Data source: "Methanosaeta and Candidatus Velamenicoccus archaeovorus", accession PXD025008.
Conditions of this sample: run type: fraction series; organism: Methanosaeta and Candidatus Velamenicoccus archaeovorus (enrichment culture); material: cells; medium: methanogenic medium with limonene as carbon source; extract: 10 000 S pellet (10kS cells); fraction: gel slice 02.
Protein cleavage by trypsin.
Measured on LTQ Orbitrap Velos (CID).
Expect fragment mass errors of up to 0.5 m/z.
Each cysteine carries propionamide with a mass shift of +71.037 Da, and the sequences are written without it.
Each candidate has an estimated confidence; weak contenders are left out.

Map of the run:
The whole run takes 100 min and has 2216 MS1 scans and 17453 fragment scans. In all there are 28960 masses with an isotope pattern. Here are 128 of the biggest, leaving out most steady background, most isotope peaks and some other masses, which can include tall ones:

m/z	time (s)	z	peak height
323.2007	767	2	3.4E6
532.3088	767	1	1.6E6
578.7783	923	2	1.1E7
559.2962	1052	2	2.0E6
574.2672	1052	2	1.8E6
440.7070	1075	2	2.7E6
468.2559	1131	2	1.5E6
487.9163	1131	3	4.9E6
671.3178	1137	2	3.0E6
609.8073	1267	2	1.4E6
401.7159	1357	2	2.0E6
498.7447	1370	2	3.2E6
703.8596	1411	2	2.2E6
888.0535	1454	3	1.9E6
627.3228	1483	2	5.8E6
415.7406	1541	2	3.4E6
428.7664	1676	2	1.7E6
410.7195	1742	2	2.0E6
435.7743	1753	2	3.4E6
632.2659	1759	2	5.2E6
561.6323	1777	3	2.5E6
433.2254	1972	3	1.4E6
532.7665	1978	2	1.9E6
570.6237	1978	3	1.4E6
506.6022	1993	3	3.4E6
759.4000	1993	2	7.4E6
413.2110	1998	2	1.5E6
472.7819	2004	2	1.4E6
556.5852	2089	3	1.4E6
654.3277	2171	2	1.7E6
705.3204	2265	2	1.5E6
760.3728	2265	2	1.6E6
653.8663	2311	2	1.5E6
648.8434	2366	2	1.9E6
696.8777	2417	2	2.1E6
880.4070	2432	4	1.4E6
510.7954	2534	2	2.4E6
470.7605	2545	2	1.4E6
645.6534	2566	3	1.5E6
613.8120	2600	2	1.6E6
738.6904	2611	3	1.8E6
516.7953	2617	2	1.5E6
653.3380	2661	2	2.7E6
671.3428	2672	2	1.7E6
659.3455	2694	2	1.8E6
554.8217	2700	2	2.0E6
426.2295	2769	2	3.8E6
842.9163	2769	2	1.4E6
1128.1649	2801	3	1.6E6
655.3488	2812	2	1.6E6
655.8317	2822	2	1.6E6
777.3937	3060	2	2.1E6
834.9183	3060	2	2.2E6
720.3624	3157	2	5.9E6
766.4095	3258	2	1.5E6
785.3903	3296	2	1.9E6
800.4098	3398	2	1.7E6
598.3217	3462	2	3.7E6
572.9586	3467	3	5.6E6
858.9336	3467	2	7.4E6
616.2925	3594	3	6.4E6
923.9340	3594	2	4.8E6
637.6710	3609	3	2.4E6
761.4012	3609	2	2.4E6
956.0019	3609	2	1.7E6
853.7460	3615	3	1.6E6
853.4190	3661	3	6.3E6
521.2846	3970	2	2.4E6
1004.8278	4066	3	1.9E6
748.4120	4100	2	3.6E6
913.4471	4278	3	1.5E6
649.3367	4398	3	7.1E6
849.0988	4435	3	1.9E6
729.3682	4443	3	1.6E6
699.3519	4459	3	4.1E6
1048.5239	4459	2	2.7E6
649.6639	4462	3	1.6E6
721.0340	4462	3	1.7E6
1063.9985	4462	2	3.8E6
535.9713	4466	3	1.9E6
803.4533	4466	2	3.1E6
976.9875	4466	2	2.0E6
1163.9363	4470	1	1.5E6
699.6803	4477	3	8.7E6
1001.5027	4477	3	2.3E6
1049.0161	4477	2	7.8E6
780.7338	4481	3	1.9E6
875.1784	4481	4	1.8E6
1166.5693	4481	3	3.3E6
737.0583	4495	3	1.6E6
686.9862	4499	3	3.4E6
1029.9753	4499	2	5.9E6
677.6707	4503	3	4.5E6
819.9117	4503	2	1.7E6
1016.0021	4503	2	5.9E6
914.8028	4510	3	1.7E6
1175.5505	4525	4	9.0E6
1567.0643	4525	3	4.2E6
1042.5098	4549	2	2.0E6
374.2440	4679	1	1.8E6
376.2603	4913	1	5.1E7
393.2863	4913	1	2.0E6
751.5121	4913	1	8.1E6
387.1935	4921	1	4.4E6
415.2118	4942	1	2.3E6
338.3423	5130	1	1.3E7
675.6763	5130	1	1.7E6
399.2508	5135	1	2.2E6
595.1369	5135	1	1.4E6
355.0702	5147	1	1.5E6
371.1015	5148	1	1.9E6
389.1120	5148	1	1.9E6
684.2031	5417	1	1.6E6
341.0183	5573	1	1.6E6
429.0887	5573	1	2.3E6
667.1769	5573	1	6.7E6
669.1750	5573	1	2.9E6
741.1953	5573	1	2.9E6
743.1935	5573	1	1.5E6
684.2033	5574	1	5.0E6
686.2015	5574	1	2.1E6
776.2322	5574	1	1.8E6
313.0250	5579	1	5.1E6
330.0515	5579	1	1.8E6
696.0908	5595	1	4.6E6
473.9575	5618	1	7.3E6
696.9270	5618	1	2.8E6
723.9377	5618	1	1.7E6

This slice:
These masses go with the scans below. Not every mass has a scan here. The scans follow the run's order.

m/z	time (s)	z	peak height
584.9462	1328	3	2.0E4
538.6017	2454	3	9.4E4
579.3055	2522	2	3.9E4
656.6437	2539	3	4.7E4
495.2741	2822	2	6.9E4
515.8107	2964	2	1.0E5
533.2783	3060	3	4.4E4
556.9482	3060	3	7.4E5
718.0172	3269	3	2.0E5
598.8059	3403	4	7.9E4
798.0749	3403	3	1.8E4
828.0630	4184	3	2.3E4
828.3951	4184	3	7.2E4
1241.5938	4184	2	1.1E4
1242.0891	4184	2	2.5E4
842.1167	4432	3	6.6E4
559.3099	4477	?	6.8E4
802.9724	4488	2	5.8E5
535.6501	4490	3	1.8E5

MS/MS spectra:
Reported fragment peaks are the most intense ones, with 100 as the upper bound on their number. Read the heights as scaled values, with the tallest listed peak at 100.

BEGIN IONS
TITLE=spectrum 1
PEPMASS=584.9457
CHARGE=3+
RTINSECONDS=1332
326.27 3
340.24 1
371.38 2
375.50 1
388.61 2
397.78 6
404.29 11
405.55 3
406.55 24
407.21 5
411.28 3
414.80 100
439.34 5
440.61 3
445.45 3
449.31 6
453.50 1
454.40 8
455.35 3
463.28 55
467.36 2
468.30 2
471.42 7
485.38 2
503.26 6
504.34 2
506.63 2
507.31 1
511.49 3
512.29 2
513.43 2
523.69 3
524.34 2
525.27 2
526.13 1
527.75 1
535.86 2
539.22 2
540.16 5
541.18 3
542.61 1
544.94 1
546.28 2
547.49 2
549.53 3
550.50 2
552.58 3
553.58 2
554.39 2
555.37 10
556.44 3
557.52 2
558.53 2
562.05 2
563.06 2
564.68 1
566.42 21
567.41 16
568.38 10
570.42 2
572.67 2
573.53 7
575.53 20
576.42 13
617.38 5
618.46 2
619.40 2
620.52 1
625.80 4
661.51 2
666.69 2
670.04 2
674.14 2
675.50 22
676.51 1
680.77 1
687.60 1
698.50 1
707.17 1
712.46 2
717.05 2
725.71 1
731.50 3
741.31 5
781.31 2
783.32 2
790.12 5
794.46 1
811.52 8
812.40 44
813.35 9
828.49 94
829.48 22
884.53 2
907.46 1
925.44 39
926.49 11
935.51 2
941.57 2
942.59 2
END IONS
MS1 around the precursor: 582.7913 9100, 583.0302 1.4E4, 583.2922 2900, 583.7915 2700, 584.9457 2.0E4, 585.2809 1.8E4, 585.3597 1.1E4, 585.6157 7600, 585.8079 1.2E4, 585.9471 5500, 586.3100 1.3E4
Ion assignments: 404.29 y3 | 617.38 y5 | 731.50 y6 | 828.49 y7 | 414.80 y7^2 | 471.42 y8^2 | 555.37 b5 | 741.31 b7 | 812.40 b8 | 406.55 b8^2 | 925.44 b9 | 463.28 b9^2 | 625.80 b12^2 | 675.50 b13^2 | 454.40 b9-H2O^2 | 556.44 b5 iso1 | 618.46 y5 iso1 | 813.35 b8 iso1 | 829.48 y7 iso1 | 926.49 b9 iso1
Rank 1: NHDTSGEALPNNVTQR
Certainty: 99%

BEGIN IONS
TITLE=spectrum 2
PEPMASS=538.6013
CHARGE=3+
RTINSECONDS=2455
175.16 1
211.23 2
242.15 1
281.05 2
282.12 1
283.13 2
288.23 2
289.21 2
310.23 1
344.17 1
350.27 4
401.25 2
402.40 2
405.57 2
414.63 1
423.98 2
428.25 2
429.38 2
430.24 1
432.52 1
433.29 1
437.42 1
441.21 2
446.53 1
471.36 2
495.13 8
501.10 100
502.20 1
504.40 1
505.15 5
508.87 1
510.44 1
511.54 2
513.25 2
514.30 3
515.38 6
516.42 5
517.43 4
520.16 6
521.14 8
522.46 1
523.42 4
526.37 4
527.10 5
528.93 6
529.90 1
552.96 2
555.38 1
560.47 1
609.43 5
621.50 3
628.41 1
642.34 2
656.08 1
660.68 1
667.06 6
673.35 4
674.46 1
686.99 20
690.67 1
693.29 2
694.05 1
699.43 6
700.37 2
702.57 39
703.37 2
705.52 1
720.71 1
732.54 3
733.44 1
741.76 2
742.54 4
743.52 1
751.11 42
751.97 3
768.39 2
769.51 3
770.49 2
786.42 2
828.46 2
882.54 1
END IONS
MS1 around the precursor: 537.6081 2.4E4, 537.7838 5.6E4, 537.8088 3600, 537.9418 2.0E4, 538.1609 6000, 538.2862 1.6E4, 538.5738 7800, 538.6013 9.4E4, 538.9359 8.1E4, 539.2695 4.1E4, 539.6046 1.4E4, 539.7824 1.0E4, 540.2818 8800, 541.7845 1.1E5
Ion assignments: 699.43 y6 | 350.27 y6^2 | 552.96 y9^2 | 609.43 y10^2 | 667.06 y11^2 | 702.57 y12^2 | 751.11 y13^2 | 501.10 y13^3 | 211.23 b2 | 673.35 b6 | 495.13 y13-H2O^3 | 521.14 b10-H2O^2 | 674.46 b6 iso1 | 700.37 y6 iso1
Rank 1: LPADLYLEGSDQHR
Certainty: 99%

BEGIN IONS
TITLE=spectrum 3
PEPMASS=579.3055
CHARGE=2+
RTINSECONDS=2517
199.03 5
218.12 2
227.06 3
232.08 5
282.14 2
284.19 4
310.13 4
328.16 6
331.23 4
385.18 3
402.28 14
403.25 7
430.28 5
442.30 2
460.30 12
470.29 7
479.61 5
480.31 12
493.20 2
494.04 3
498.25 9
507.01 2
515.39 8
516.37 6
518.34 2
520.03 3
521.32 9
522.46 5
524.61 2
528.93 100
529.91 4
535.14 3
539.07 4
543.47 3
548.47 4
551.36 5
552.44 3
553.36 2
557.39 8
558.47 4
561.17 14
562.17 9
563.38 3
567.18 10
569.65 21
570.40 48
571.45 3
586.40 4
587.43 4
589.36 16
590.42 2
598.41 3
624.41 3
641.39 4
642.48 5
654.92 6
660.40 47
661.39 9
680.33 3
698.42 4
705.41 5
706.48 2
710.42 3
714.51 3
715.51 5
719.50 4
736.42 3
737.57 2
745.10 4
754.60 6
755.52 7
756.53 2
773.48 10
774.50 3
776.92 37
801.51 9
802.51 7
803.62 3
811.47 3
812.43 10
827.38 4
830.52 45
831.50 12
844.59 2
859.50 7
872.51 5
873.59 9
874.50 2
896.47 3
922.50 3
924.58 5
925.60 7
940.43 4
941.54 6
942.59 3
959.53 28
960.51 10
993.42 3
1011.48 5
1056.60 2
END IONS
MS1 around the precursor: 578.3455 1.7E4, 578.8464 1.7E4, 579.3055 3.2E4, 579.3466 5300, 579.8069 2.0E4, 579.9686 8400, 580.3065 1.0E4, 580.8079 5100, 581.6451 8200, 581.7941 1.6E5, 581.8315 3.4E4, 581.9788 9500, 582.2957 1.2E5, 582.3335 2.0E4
Ion assignments: 218.12 y2 | 331.23 y3 | 460.30 y4 | 589.36 y5 | 660.40 y6 | 773.48 y7 | 830.52 y8 | 959.53 y9 | 1056.60 y10 | 528.93 y10^2 | 328.16 b3 | 385.18 b4 | 498.25 b5 | 698.42 b7 | 827.38 b8 | 940.43 b9 | 1011.48 b10 | 442.30 y4-H2O | 755.52 y7-H2O | 812.43 y8-H2O | 941.54 y9-H2O | 310.13 b3-H2O | 551.36 b6-H2O | 680.33 b7-H2O | 922.50 b9-H2O | 480.31 b5-H2O or y9^2 | 570.40 p-H2O^2 | 590.42 y5 iso1 | 661.39 y6 iso1 | 774.50 y7 iso1 | 831.50 y8 iso1 | 960.51 y9 iso1
Rank 1: TPEGLAEELAK
Certainty: 99%

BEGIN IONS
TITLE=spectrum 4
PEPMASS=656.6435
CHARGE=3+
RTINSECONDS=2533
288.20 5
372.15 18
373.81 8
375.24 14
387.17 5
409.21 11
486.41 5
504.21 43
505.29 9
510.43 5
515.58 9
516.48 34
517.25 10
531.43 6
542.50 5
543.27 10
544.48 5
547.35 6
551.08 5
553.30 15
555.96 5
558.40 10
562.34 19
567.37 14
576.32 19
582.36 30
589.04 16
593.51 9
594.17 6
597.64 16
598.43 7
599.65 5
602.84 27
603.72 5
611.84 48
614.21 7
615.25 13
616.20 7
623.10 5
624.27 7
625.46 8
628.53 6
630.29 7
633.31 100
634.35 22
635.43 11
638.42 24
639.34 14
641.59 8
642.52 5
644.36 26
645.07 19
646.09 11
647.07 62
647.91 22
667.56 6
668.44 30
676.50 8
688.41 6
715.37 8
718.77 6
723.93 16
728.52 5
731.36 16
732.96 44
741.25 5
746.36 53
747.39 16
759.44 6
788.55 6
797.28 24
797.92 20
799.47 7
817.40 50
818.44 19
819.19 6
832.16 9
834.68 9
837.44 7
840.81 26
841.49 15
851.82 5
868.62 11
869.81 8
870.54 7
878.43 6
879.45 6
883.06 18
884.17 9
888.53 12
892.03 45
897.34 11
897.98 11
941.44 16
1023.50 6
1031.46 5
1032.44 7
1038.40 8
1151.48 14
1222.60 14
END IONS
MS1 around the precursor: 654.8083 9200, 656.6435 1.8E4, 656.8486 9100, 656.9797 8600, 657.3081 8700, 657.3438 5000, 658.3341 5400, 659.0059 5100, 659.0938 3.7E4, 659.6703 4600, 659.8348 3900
Ion assignments: 288.20 y2 | 375.24 y3 | 504.21 y4 | 633.31 y5 | 746.36 y6 | 817.40 y7 | 409.21 y7^2 | 688.41 y12^2 | 834.68 y14^2 | 892.03 y15^2 | 1038.40 b9 | 1151.48 b10 | 576.32 b10^2 | 1222.60 b11 | 611.84 b11^2 | 668.44 b12^2 | 732.96 b13^2 | 797.28 b14^2 | 840.81 b15^2 | 897.34 b16^2 | 615.25 y5-H2O | 799.47 y7-H2O | 602.84 b11-H2O^2 | 723.93 b13-H2O^2 | 888.53 b16-H2O^2 | 505.29 y4 iso1 | 634.35 y5 iso1 | 747.39 y6 iso1 | 818.44 y7 iso1
Rank 1: GQDYEDKDSIALEESIR
Certainty: 99%

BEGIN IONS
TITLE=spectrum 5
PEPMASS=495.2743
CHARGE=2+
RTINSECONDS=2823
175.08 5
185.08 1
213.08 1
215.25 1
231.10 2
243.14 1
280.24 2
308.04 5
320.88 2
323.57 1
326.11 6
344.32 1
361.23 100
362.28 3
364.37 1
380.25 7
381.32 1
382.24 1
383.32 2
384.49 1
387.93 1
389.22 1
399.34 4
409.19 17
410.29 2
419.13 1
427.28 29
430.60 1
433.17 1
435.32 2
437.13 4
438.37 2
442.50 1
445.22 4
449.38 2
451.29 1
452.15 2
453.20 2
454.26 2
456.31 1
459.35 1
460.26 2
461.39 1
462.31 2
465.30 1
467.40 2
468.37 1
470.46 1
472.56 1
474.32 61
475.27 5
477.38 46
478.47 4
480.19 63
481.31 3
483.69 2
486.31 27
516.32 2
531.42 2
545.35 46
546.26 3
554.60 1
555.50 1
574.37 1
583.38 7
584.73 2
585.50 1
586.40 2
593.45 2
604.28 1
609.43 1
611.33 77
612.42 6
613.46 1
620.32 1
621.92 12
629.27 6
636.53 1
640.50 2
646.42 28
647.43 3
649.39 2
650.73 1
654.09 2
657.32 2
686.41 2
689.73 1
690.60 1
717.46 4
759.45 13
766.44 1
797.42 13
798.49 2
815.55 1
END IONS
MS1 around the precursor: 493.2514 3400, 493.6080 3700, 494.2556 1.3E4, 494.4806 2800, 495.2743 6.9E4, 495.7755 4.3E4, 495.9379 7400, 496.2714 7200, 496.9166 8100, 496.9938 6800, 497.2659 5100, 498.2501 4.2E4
Ion assignments: 175.08 y1 | 361.23 y2 | 474.32 y3 | 545.35 y4 | 646.42 y5 | 759.45 y6 | 380.25 y6^2 | 445.22 b4 | 516.32 b5 | 326.11 b3-H2O | 427.28 b4-H2O | 611.33 b6-H2O | 797.42 b7-H2O | 486.31 p-H2O^2 | 362.28 y2 iso1 | 475.27 y3 iso1 | 546.26 y4 iso1 | 612.42 b6-H2O iso1 | 647.43 y5 iso1 | 798.49 b7-H2O iso1
Rank 1: ETLTAIWR
Certainty: 99%

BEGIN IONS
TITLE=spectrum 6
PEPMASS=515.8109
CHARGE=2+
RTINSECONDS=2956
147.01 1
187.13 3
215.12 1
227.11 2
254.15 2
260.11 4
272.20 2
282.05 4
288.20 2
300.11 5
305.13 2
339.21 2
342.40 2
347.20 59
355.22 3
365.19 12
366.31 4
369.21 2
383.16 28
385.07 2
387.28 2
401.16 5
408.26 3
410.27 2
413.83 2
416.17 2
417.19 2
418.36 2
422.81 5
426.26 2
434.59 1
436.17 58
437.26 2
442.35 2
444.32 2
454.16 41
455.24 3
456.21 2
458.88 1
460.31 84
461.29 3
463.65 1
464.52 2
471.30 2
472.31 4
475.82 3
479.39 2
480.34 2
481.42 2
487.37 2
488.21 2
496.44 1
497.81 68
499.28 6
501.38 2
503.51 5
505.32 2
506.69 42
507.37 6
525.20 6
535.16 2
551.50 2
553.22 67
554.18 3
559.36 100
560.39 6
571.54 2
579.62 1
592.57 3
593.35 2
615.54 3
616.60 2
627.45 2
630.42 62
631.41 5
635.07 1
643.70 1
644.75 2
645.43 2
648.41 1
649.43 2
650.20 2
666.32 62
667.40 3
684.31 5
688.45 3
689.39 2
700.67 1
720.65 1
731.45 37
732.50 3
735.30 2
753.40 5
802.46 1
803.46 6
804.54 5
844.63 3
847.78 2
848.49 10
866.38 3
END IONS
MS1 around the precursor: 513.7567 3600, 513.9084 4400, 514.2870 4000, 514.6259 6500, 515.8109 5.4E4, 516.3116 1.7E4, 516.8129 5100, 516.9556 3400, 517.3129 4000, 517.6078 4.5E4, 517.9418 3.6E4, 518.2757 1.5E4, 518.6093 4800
Ion assignments: 260.11 y2 | 347.20 y3 | 460.31 y4 | 559.36 y5 | 630.42 y6 | 731.45 y7 | 187.13 b2 | 300.11 b3 | 401.16 b4 | 472.31 b5 | 684.31 b7 | 282.05 b3-H2O | 383.16 b4-H2O | 454.16 b5-H2O | 553.22 b6-H2O | 666.32 b7-H2O | 753.40 b8-H2O | 866.38 b9-H2O | 272.20 a3 | 506.69 p-H2O^2 | 455.24 b5-H2O iso1 | 461.29 y4 iso1 | 554.18 b6-H2O iso1 | 560.39 y5 iso1 | 631.41 y6 iso1 | 667.40 b7-H2O iso1 | 732.50 y7 iso1
Rank 1: EGLTAVISLK
Certainty: 99%

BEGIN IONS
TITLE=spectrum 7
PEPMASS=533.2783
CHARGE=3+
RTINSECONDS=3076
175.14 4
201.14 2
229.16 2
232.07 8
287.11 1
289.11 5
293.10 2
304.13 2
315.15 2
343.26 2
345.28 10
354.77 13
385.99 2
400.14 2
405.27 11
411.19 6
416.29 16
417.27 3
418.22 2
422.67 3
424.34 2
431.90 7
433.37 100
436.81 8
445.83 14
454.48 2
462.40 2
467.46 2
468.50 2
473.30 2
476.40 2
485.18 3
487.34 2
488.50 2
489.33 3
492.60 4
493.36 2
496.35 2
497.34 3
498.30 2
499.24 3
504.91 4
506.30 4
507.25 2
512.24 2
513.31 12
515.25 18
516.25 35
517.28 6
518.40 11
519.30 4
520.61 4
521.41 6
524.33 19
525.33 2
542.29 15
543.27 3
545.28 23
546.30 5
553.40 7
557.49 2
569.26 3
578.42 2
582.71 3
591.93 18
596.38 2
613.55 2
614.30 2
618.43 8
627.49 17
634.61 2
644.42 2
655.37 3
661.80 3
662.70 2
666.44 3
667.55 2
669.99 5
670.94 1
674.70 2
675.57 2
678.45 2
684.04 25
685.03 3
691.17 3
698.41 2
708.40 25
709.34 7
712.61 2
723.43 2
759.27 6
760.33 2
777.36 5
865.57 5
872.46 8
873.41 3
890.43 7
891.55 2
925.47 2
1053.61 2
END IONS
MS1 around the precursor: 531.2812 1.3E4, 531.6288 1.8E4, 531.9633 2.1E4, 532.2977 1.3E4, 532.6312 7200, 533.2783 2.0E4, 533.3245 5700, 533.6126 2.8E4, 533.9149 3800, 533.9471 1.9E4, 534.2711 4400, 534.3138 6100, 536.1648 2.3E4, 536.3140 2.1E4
Ion assignments: 175.14 y1 | 232.07 y2 | 345.28 y3 | 416.29 y4 | 545.28 y5 | 708.40 y6 | 354.77 y6^2 | 411.19 y7^2 | 485.18 b4 | 614.30 b5 | 777.36 b6 | 890.43 b7 | 445.83 b7^2 | 591.93 b9^2 | 627.49 b10^2 | 684.04 b11^2 | 872.46 b7-H2O | 436.81 b7-H2O^2 | 518.40 b8-H2O^2 | 417.27 y4 iso1 | 546.30 y5 iso1 | 709.34 y6 iso1 | 891.55 b7 iso1
Rank 1: EKQVEYLYEALGR
Certainty: 99%

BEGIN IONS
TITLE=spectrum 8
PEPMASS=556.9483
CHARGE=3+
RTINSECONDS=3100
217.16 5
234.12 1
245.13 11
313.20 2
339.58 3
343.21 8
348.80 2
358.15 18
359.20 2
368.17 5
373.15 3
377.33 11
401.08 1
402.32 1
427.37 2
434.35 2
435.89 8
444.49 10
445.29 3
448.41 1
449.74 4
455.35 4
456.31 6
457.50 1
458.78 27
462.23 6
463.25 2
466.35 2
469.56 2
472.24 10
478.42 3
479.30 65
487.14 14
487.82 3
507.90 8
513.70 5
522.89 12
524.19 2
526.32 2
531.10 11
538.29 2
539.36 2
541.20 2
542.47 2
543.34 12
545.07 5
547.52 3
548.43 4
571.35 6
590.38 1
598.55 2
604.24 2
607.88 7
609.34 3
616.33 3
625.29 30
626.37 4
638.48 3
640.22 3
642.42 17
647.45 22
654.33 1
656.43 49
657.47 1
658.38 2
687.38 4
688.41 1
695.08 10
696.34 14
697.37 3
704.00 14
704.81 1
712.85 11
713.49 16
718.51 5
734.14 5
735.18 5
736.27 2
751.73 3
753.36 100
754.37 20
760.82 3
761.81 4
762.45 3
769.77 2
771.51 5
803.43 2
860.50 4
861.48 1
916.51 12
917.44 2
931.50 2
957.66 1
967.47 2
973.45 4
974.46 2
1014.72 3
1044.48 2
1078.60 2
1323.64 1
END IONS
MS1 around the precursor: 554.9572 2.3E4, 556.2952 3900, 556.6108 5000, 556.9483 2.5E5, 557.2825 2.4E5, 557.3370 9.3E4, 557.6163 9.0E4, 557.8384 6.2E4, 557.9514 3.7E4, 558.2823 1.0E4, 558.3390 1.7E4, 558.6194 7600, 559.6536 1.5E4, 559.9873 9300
Ion assignments: no assignments
Rank 1: unassigned

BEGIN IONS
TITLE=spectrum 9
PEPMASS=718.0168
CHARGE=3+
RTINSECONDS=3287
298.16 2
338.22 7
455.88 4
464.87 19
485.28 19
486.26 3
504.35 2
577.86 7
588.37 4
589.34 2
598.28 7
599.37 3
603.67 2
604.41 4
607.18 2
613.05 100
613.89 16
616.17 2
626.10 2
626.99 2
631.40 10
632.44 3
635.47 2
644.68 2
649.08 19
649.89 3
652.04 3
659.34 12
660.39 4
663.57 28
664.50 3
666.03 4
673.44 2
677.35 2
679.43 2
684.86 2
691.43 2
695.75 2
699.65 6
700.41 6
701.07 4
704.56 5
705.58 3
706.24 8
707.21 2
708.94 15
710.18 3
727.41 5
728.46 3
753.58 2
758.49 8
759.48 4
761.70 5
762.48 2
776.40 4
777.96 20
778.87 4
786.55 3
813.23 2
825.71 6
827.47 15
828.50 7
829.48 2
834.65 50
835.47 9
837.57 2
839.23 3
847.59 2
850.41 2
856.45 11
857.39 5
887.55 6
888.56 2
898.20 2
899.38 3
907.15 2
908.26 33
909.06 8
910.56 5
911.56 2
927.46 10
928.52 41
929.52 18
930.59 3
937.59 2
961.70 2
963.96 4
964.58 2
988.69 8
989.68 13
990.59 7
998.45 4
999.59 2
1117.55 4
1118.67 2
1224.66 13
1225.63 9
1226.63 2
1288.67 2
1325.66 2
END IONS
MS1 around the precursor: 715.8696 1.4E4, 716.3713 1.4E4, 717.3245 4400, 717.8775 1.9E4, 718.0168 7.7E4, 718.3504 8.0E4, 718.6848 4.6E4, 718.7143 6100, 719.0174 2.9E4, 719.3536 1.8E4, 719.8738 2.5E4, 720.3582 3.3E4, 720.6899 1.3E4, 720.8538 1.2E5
Ion assignments: 338.22 y2 | 485.28 y3 | 598.28 y4 | 727.41 y5 | 856.45 y6 | 927.46 y7 | 998.45 y8 | 1224.66 y10 | 613.05 y10^2 | 1325.66 y11 | 663.57 y11^2 | 631.40 b5 | 827.47 b7 | 928.52 b8 | 464.87 b8^2 | 577.86 b10^2 | 649.08 b12^2 | 777.96 b14^2 | 834.65 b15^2 | 908.26 b16^2 | 989.68 b17^2 | 486.26 y3 iso1 | 599.37 y4 iso1 | 632.44 b5 iso1 | 828.50 b7 iso1 | 857.39 y6 iso1 | 929.52 b8 iso1 | 999.59 y8 iso1
Rank 1: M(+15.99)RPTEPVTPEAAEELFYR
Certainty: 99%

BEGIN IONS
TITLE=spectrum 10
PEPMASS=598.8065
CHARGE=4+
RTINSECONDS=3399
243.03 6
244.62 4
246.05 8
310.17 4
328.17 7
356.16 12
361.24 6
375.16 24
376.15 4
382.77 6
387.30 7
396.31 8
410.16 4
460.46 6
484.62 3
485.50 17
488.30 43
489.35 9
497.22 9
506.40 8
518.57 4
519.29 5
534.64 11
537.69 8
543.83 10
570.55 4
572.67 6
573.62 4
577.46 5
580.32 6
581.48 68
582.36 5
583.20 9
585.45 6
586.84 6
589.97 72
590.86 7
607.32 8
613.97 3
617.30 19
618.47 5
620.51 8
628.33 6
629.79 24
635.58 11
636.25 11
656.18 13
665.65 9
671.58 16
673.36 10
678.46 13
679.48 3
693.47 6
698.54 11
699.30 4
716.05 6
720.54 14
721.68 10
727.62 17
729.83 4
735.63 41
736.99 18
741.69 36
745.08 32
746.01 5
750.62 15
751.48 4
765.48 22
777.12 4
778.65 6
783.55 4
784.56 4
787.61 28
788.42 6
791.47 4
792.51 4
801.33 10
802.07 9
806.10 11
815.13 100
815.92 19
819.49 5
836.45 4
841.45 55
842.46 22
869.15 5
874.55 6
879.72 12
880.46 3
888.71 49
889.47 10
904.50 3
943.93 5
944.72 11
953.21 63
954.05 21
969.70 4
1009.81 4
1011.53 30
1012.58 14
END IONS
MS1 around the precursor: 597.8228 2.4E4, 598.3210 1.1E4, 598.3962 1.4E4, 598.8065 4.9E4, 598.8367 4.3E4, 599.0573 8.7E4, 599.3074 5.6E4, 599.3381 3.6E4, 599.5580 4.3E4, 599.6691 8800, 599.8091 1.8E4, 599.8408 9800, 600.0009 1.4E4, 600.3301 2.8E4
Ion assignments: 246.05 y2 | 375.16 y3 | 488.30 y4 | 617.30 y5 | 693.47 y11^2 | 736.99 y12^2 | 787.61 y13^2 | 904.50 y15^2 | 585.45 b5 | 656.18 b6 | 819.49 b7 | 750.62 b13^2 | 815.13 b14^2 | 543.83 b14^3 | 888.71 b15^2 | 953.21 b16^2 | 801.33 b7-H2O | 620.51 b11-H2O^2 | 806.10 b14-H2O^2 | 629.79 b11^2 or b16-H2O^3 | 376.15 y3 iso1 | 489.35 y4 iso1 | 618.47 y5 iso1
Rank 1: LVKEDAYTSIHIEEFELEAR
Certainty: 99%

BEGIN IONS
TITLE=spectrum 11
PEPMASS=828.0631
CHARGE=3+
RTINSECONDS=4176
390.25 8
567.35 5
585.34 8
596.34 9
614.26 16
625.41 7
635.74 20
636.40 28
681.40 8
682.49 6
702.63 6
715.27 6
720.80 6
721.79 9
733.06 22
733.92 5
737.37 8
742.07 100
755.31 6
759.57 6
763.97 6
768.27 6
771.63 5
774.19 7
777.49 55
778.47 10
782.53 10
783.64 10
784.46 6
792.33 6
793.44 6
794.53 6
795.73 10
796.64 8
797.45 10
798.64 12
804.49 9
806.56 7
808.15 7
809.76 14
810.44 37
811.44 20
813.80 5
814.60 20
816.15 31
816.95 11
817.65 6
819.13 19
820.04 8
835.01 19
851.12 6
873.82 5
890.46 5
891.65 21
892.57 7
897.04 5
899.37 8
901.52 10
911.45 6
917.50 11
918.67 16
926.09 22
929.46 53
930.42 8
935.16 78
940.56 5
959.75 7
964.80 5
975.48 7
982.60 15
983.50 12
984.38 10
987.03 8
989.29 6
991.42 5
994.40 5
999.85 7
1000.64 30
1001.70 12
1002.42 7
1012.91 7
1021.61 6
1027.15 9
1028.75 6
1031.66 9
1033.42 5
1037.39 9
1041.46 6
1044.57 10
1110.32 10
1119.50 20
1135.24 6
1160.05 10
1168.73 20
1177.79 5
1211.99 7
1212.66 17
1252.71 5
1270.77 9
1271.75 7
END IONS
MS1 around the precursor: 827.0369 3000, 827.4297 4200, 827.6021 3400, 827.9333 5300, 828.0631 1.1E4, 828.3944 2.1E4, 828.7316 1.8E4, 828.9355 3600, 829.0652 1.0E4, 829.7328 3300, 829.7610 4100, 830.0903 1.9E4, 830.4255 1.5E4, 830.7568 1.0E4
Ion assignments: 567.35 y5 | 681.40 y6 | 782.53 y7 | 1044.57 y9 | 1270.77 y11 | 635.74 y11^2 | 742.07 y13^2 | 835.01 y15^2 | 891.65 y16^2 | 935.16 y17^2 | 614.26 b5 | 814.60 b7 | 1000.64 b9 | 1212.66 b11 | 1037.39 b19^2 | 1119.50 b20^2 | 1168.73 b21^2 | 596.34 b5-H2O | 797.45 b7-NH3 | 982.60 b9-H2O | 777.49 y14^2 or b14^2 | 901.52 b16^2 or a8 | 929.46 y8 or b8 | 983.50 b9-H2O iso1 | 1001.70 b9 iso1 | 1271.75 y11 iso1
Rank 1: WLNTVSLDAPDPEDFTNGTYVK
Certainty: 99%

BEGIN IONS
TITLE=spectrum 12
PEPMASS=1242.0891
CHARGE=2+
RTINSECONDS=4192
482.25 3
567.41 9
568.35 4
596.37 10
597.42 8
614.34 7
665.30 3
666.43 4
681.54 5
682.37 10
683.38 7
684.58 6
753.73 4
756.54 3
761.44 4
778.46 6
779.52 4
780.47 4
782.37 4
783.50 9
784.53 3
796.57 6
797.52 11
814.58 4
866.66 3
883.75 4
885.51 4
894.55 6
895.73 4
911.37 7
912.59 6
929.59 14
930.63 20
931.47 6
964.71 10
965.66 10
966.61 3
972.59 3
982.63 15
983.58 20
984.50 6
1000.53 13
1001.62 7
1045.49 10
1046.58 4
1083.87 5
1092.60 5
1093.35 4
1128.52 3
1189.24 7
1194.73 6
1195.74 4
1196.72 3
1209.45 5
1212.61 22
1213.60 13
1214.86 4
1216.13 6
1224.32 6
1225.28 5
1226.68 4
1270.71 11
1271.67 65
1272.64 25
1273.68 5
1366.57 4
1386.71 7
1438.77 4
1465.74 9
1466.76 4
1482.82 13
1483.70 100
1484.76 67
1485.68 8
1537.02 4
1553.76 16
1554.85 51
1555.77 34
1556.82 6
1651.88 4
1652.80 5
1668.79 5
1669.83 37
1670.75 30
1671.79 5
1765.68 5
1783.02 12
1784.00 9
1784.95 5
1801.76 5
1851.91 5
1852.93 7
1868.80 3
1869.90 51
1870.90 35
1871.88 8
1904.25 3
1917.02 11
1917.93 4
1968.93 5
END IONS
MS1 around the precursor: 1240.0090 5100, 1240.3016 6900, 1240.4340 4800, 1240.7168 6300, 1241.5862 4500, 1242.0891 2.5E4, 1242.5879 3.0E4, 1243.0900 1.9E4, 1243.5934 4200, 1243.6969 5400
Relative to scan 11, the neutral mass is about 1.00 Da heavier. Shared peaks include that scan's b5, b7, b9, b11 and y5.
Ion assignments: 567.41 y5 | 682.37 y6 | 783.50 y7 | 930.63 y8 | 1045.49 y9 | 1271.67 y11 | 1386.71 y12 | 1483.70 y13 | 1554.85 y14 | 1669.83 y15 | 1783.02 y16 | 1869.90 y17 | 1968.93 y18 | 1092.60 y20^2 | 614.34 b5 | 814.58 b7 | 929.59 b8 | 1000.53 b9 | 1212.61 b11 | 1438.77 b13 | 1553.76 b14 | 1801.76 b16 | 1917.02 b17 | 665.30 y6-NH3 | 1465.74 y13-H2O | 1652.80 y15-NH3 | 1851.91 y17-H2O | 1852.93 y17-NH3 | 596.37 b5-H2O | 796.57 b7-H2O | 797.52 b7-NH3 | 982.63 b9-H2O | 983.58 b9-NH3 | 1194.73 b11-H2O | 972.59 a9 | 568.35 y5 iso1 | 784.53 y7 iso1 | 931.47 y8 iso1 | 984.50 b9-NH3 iso1 | 1001.62 b9 iso1 | 1046.58 y9 iso1 | 1213.60 b11 iso1 | 1272.64 y11 iso1 | 1484.76 y13 iso1 | 1555.77 y14 iso1 | 1670.75 y15 iso1 | 1784.00 y16 iso1 | 1870.90 y17 iso1 | 1917.93 b17 iso1
Rank 1: WLNTVSLDAPDPEDFTN(+0.98)GTYVK
Certainty: 95%

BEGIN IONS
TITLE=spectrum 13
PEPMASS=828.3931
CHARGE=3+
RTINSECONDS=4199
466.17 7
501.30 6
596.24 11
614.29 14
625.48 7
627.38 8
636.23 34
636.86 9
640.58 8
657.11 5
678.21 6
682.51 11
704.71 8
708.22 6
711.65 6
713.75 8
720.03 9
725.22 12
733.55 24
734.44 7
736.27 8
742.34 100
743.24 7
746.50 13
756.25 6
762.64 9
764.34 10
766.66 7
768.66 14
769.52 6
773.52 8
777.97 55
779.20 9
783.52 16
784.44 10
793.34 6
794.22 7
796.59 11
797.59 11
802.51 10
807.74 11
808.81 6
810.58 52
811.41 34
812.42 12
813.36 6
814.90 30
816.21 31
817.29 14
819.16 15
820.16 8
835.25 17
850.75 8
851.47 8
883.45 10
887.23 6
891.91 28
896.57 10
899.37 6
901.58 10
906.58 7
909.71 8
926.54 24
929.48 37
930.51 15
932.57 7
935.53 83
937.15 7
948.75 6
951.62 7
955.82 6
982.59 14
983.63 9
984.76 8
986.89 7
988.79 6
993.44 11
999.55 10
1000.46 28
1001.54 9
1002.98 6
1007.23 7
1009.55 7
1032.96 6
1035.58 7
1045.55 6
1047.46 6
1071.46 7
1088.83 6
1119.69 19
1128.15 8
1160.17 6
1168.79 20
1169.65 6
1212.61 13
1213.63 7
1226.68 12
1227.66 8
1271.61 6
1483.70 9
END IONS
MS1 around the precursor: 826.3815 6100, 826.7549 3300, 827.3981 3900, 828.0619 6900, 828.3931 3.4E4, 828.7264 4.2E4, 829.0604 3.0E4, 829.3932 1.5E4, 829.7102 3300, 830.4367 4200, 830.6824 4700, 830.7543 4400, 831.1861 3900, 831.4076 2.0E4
Same neutral mass as scan 12, at another charge and at about the same time. Shared peaks include scan 12's b8, b9, b11, y6, y7, y9, y11 and y13.
Ion assignments: 682.51 y6 | 783.52 y7 | 1045.55 y9 | 1271.61 y11 | 636.23 y11^2 | 1483.70 y13 | 742.34 y13^2 | 777.97 y14^2 | 835.25 y15^2 | 891.91 y16^2 | 935.53 y17^2 | 1035.58 y19^2 | 614.29 b5 | 929.48 b8 | 1000.46 b9 | 1212.61 b11 | 720.03 b13^2 | 1119.69 b20^2 | 596.24 b5-H2O | 982.59 b9-H2O | 901.58 b16^2 or a8 | 784.44 y7 iso1 | 983.63 b9-H2O iso1 | 1001.54 b9 iso1 | 1213.63 b11 iso1
Rank 1: WLNTVSLDAPDPEDFTN(+0.98)GTYVK
Certainty: 90%

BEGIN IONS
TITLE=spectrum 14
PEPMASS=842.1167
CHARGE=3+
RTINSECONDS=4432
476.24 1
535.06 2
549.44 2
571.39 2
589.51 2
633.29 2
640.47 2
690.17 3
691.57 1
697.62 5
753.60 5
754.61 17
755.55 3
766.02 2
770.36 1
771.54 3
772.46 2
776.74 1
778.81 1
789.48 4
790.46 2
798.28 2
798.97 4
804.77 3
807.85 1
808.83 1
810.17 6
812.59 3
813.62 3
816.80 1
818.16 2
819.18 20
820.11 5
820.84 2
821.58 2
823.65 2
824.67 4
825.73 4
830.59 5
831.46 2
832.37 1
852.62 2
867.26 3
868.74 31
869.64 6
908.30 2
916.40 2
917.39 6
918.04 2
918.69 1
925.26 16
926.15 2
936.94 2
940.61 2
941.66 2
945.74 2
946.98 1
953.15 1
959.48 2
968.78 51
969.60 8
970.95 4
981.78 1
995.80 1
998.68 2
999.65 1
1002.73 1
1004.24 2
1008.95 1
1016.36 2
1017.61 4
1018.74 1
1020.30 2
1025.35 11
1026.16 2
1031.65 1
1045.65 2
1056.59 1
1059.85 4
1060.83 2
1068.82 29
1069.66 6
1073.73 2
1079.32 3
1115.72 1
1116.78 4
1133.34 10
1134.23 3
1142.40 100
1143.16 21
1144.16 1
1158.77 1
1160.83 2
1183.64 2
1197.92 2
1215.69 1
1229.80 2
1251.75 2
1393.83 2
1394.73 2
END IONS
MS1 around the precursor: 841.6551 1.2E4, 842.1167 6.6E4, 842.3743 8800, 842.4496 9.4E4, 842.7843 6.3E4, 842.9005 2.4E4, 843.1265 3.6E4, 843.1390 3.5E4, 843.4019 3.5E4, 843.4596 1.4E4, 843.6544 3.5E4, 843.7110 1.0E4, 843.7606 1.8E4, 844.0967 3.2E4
Ion assignments: 1183.64 y11 | 1393.83 y13 | 697.62 y13^2 | 754.61 y14^2 | 819.18 y15^2 | 868.74 y16^2 | 925.26 y17^2 | 968.78 y18^2 | 1025.35 y19^2 | 1142.40 y21^2 | 589.51 b5 | 789.48 b7 | 1017.61 b9 | 1133.34 y21-H2O^2 | 571.39 b5-H2O | 771.54 b7-H2O | 1068.82 y10 or y20^2 | 790.46 b7 iso1 | 1018.74 b9 iso1 | 1394.73 y13 iso1
Rank 1: IQFSLSIVENPIDGADSVELLHK
Certainty: 99%

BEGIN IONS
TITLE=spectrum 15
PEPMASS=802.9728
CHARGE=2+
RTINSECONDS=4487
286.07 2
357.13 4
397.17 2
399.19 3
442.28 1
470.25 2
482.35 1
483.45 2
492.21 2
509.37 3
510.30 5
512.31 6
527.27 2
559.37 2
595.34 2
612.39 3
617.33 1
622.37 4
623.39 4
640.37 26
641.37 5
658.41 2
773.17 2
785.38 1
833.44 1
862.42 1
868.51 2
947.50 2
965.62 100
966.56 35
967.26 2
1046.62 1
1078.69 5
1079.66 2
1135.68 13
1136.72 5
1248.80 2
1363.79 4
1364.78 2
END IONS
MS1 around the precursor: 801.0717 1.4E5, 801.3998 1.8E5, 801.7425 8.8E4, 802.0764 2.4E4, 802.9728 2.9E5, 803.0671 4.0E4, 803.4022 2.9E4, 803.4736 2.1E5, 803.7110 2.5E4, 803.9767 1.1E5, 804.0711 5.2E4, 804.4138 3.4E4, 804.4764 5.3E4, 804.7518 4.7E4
Ion assignments: 559.37 y5 | 658.41 y6 | 868.51 y8 | 965.62 y9 | 1078.69 y10 | 1135.68 y11 | 1363.79 y13 | 357.13 b3 | 527.27 b5 | 640.37 b6 | 1046.62 b10 | 509.37 b5-H2O | 510.30 b5-NH3 | 622.37 b6-H2O | 612.39 a6 | 966.56 y9 iso1 | 1079.66 y10 iso1 | 1136.72 y11 iso1 | 1364.78 y13 iso1
Rank 1: LQDLGLPPIVAELAR
Certainty: 99%

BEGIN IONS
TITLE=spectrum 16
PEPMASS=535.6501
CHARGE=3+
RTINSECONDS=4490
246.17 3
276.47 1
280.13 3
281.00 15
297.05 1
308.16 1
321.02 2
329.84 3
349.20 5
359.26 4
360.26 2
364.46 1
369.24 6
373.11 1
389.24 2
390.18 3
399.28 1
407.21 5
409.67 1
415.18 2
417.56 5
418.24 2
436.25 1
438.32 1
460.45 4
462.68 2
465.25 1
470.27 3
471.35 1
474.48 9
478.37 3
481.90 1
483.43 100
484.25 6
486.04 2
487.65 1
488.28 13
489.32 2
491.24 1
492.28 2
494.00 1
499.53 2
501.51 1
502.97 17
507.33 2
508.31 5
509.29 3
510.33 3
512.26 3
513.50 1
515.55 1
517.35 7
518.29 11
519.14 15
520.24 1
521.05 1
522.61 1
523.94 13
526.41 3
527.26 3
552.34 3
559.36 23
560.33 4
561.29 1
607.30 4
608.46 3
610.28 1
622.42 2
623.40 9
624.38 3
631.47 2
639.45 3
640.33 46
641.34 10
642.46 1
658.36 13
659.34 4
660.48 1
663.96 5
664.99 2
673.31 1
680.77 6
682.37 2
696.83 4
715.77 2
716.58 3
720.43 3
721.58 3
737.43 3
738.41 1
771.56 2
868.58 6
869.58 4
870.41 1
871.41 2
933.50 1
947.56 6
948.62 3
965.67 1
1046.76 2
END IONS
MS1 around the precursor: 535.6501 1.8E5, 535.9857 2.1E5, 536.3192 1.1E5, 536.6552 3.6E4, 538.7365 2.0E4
Same neutral mass as scan 15, at another charge and at about the same time. Recurring here: scan 15's b6, y5, y6 and y8.
Ion assignments: 246.17 y2 | 359.26 y3 | 488.28 y4 | 559.36 y5 | 658.36 y6 | 771.56 y7 | 868.58 y8 | 483.43 y9^2 | 640.33 b6 | 737.43 b7 | 369.24 b7^2 | 947.56 b9 | 523.94 b10^2 | 622.42 b6-H2O | 623.40 b6-NH3 | 720.43 b7-NH3 | 474.48 b9^2 or y9-H2O^2 | 489.32 y4 iso1 | 560.33 y5 iso1 | 624.38 b6-NH3 iso1 | 659.34 y6 iso1 | 738.41 b7 iso1 | 948.62 b9 iso1
Rank 1: LQDLGLPPIVAELAR
Certainty: 99%

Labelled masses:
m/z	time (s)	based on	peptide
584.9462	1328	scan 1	NHDTSGEALPNNVTQR
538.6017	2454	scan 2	LPADLYLEGSDQHR
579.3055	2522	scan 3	TPEGLAEELAK
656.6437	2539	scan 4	GQDYEDKDSIALEESIR
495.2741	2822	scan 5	ETLTAIWR
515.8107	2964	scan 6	EGLTAVISLK
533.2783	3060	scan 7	EKQVEYLYEALGR
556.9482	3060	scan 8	not assigned
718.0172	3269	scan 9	M(+15.99)RPTEPVTPEAAEELFYR
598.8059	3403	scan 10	LVKEDAYTSIHIEEFELEAR
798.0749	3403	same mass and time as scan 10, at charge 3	LVKEDAYTSIHIEEFELEAR
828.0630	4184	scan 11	WLNTVSLDAPDPEDFTNGTYVK
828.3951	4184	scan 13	WLNTVSLDAPDPEDFTN(+0.98)GTYVK
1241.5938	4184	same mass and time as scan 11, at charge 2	WLNTVSLDAPDPEDFTNGTYVK
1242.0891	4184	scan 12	WLNTVSLDAPDPEDFTN(+0.98)GTYVK
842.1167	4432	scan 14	IQFSLSIVENPIDGADSVELLHK
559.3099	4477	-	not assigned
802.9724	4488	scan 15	LQDLGLPPIVAELAR
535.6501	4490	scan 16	LQDLGLPPIVAELAR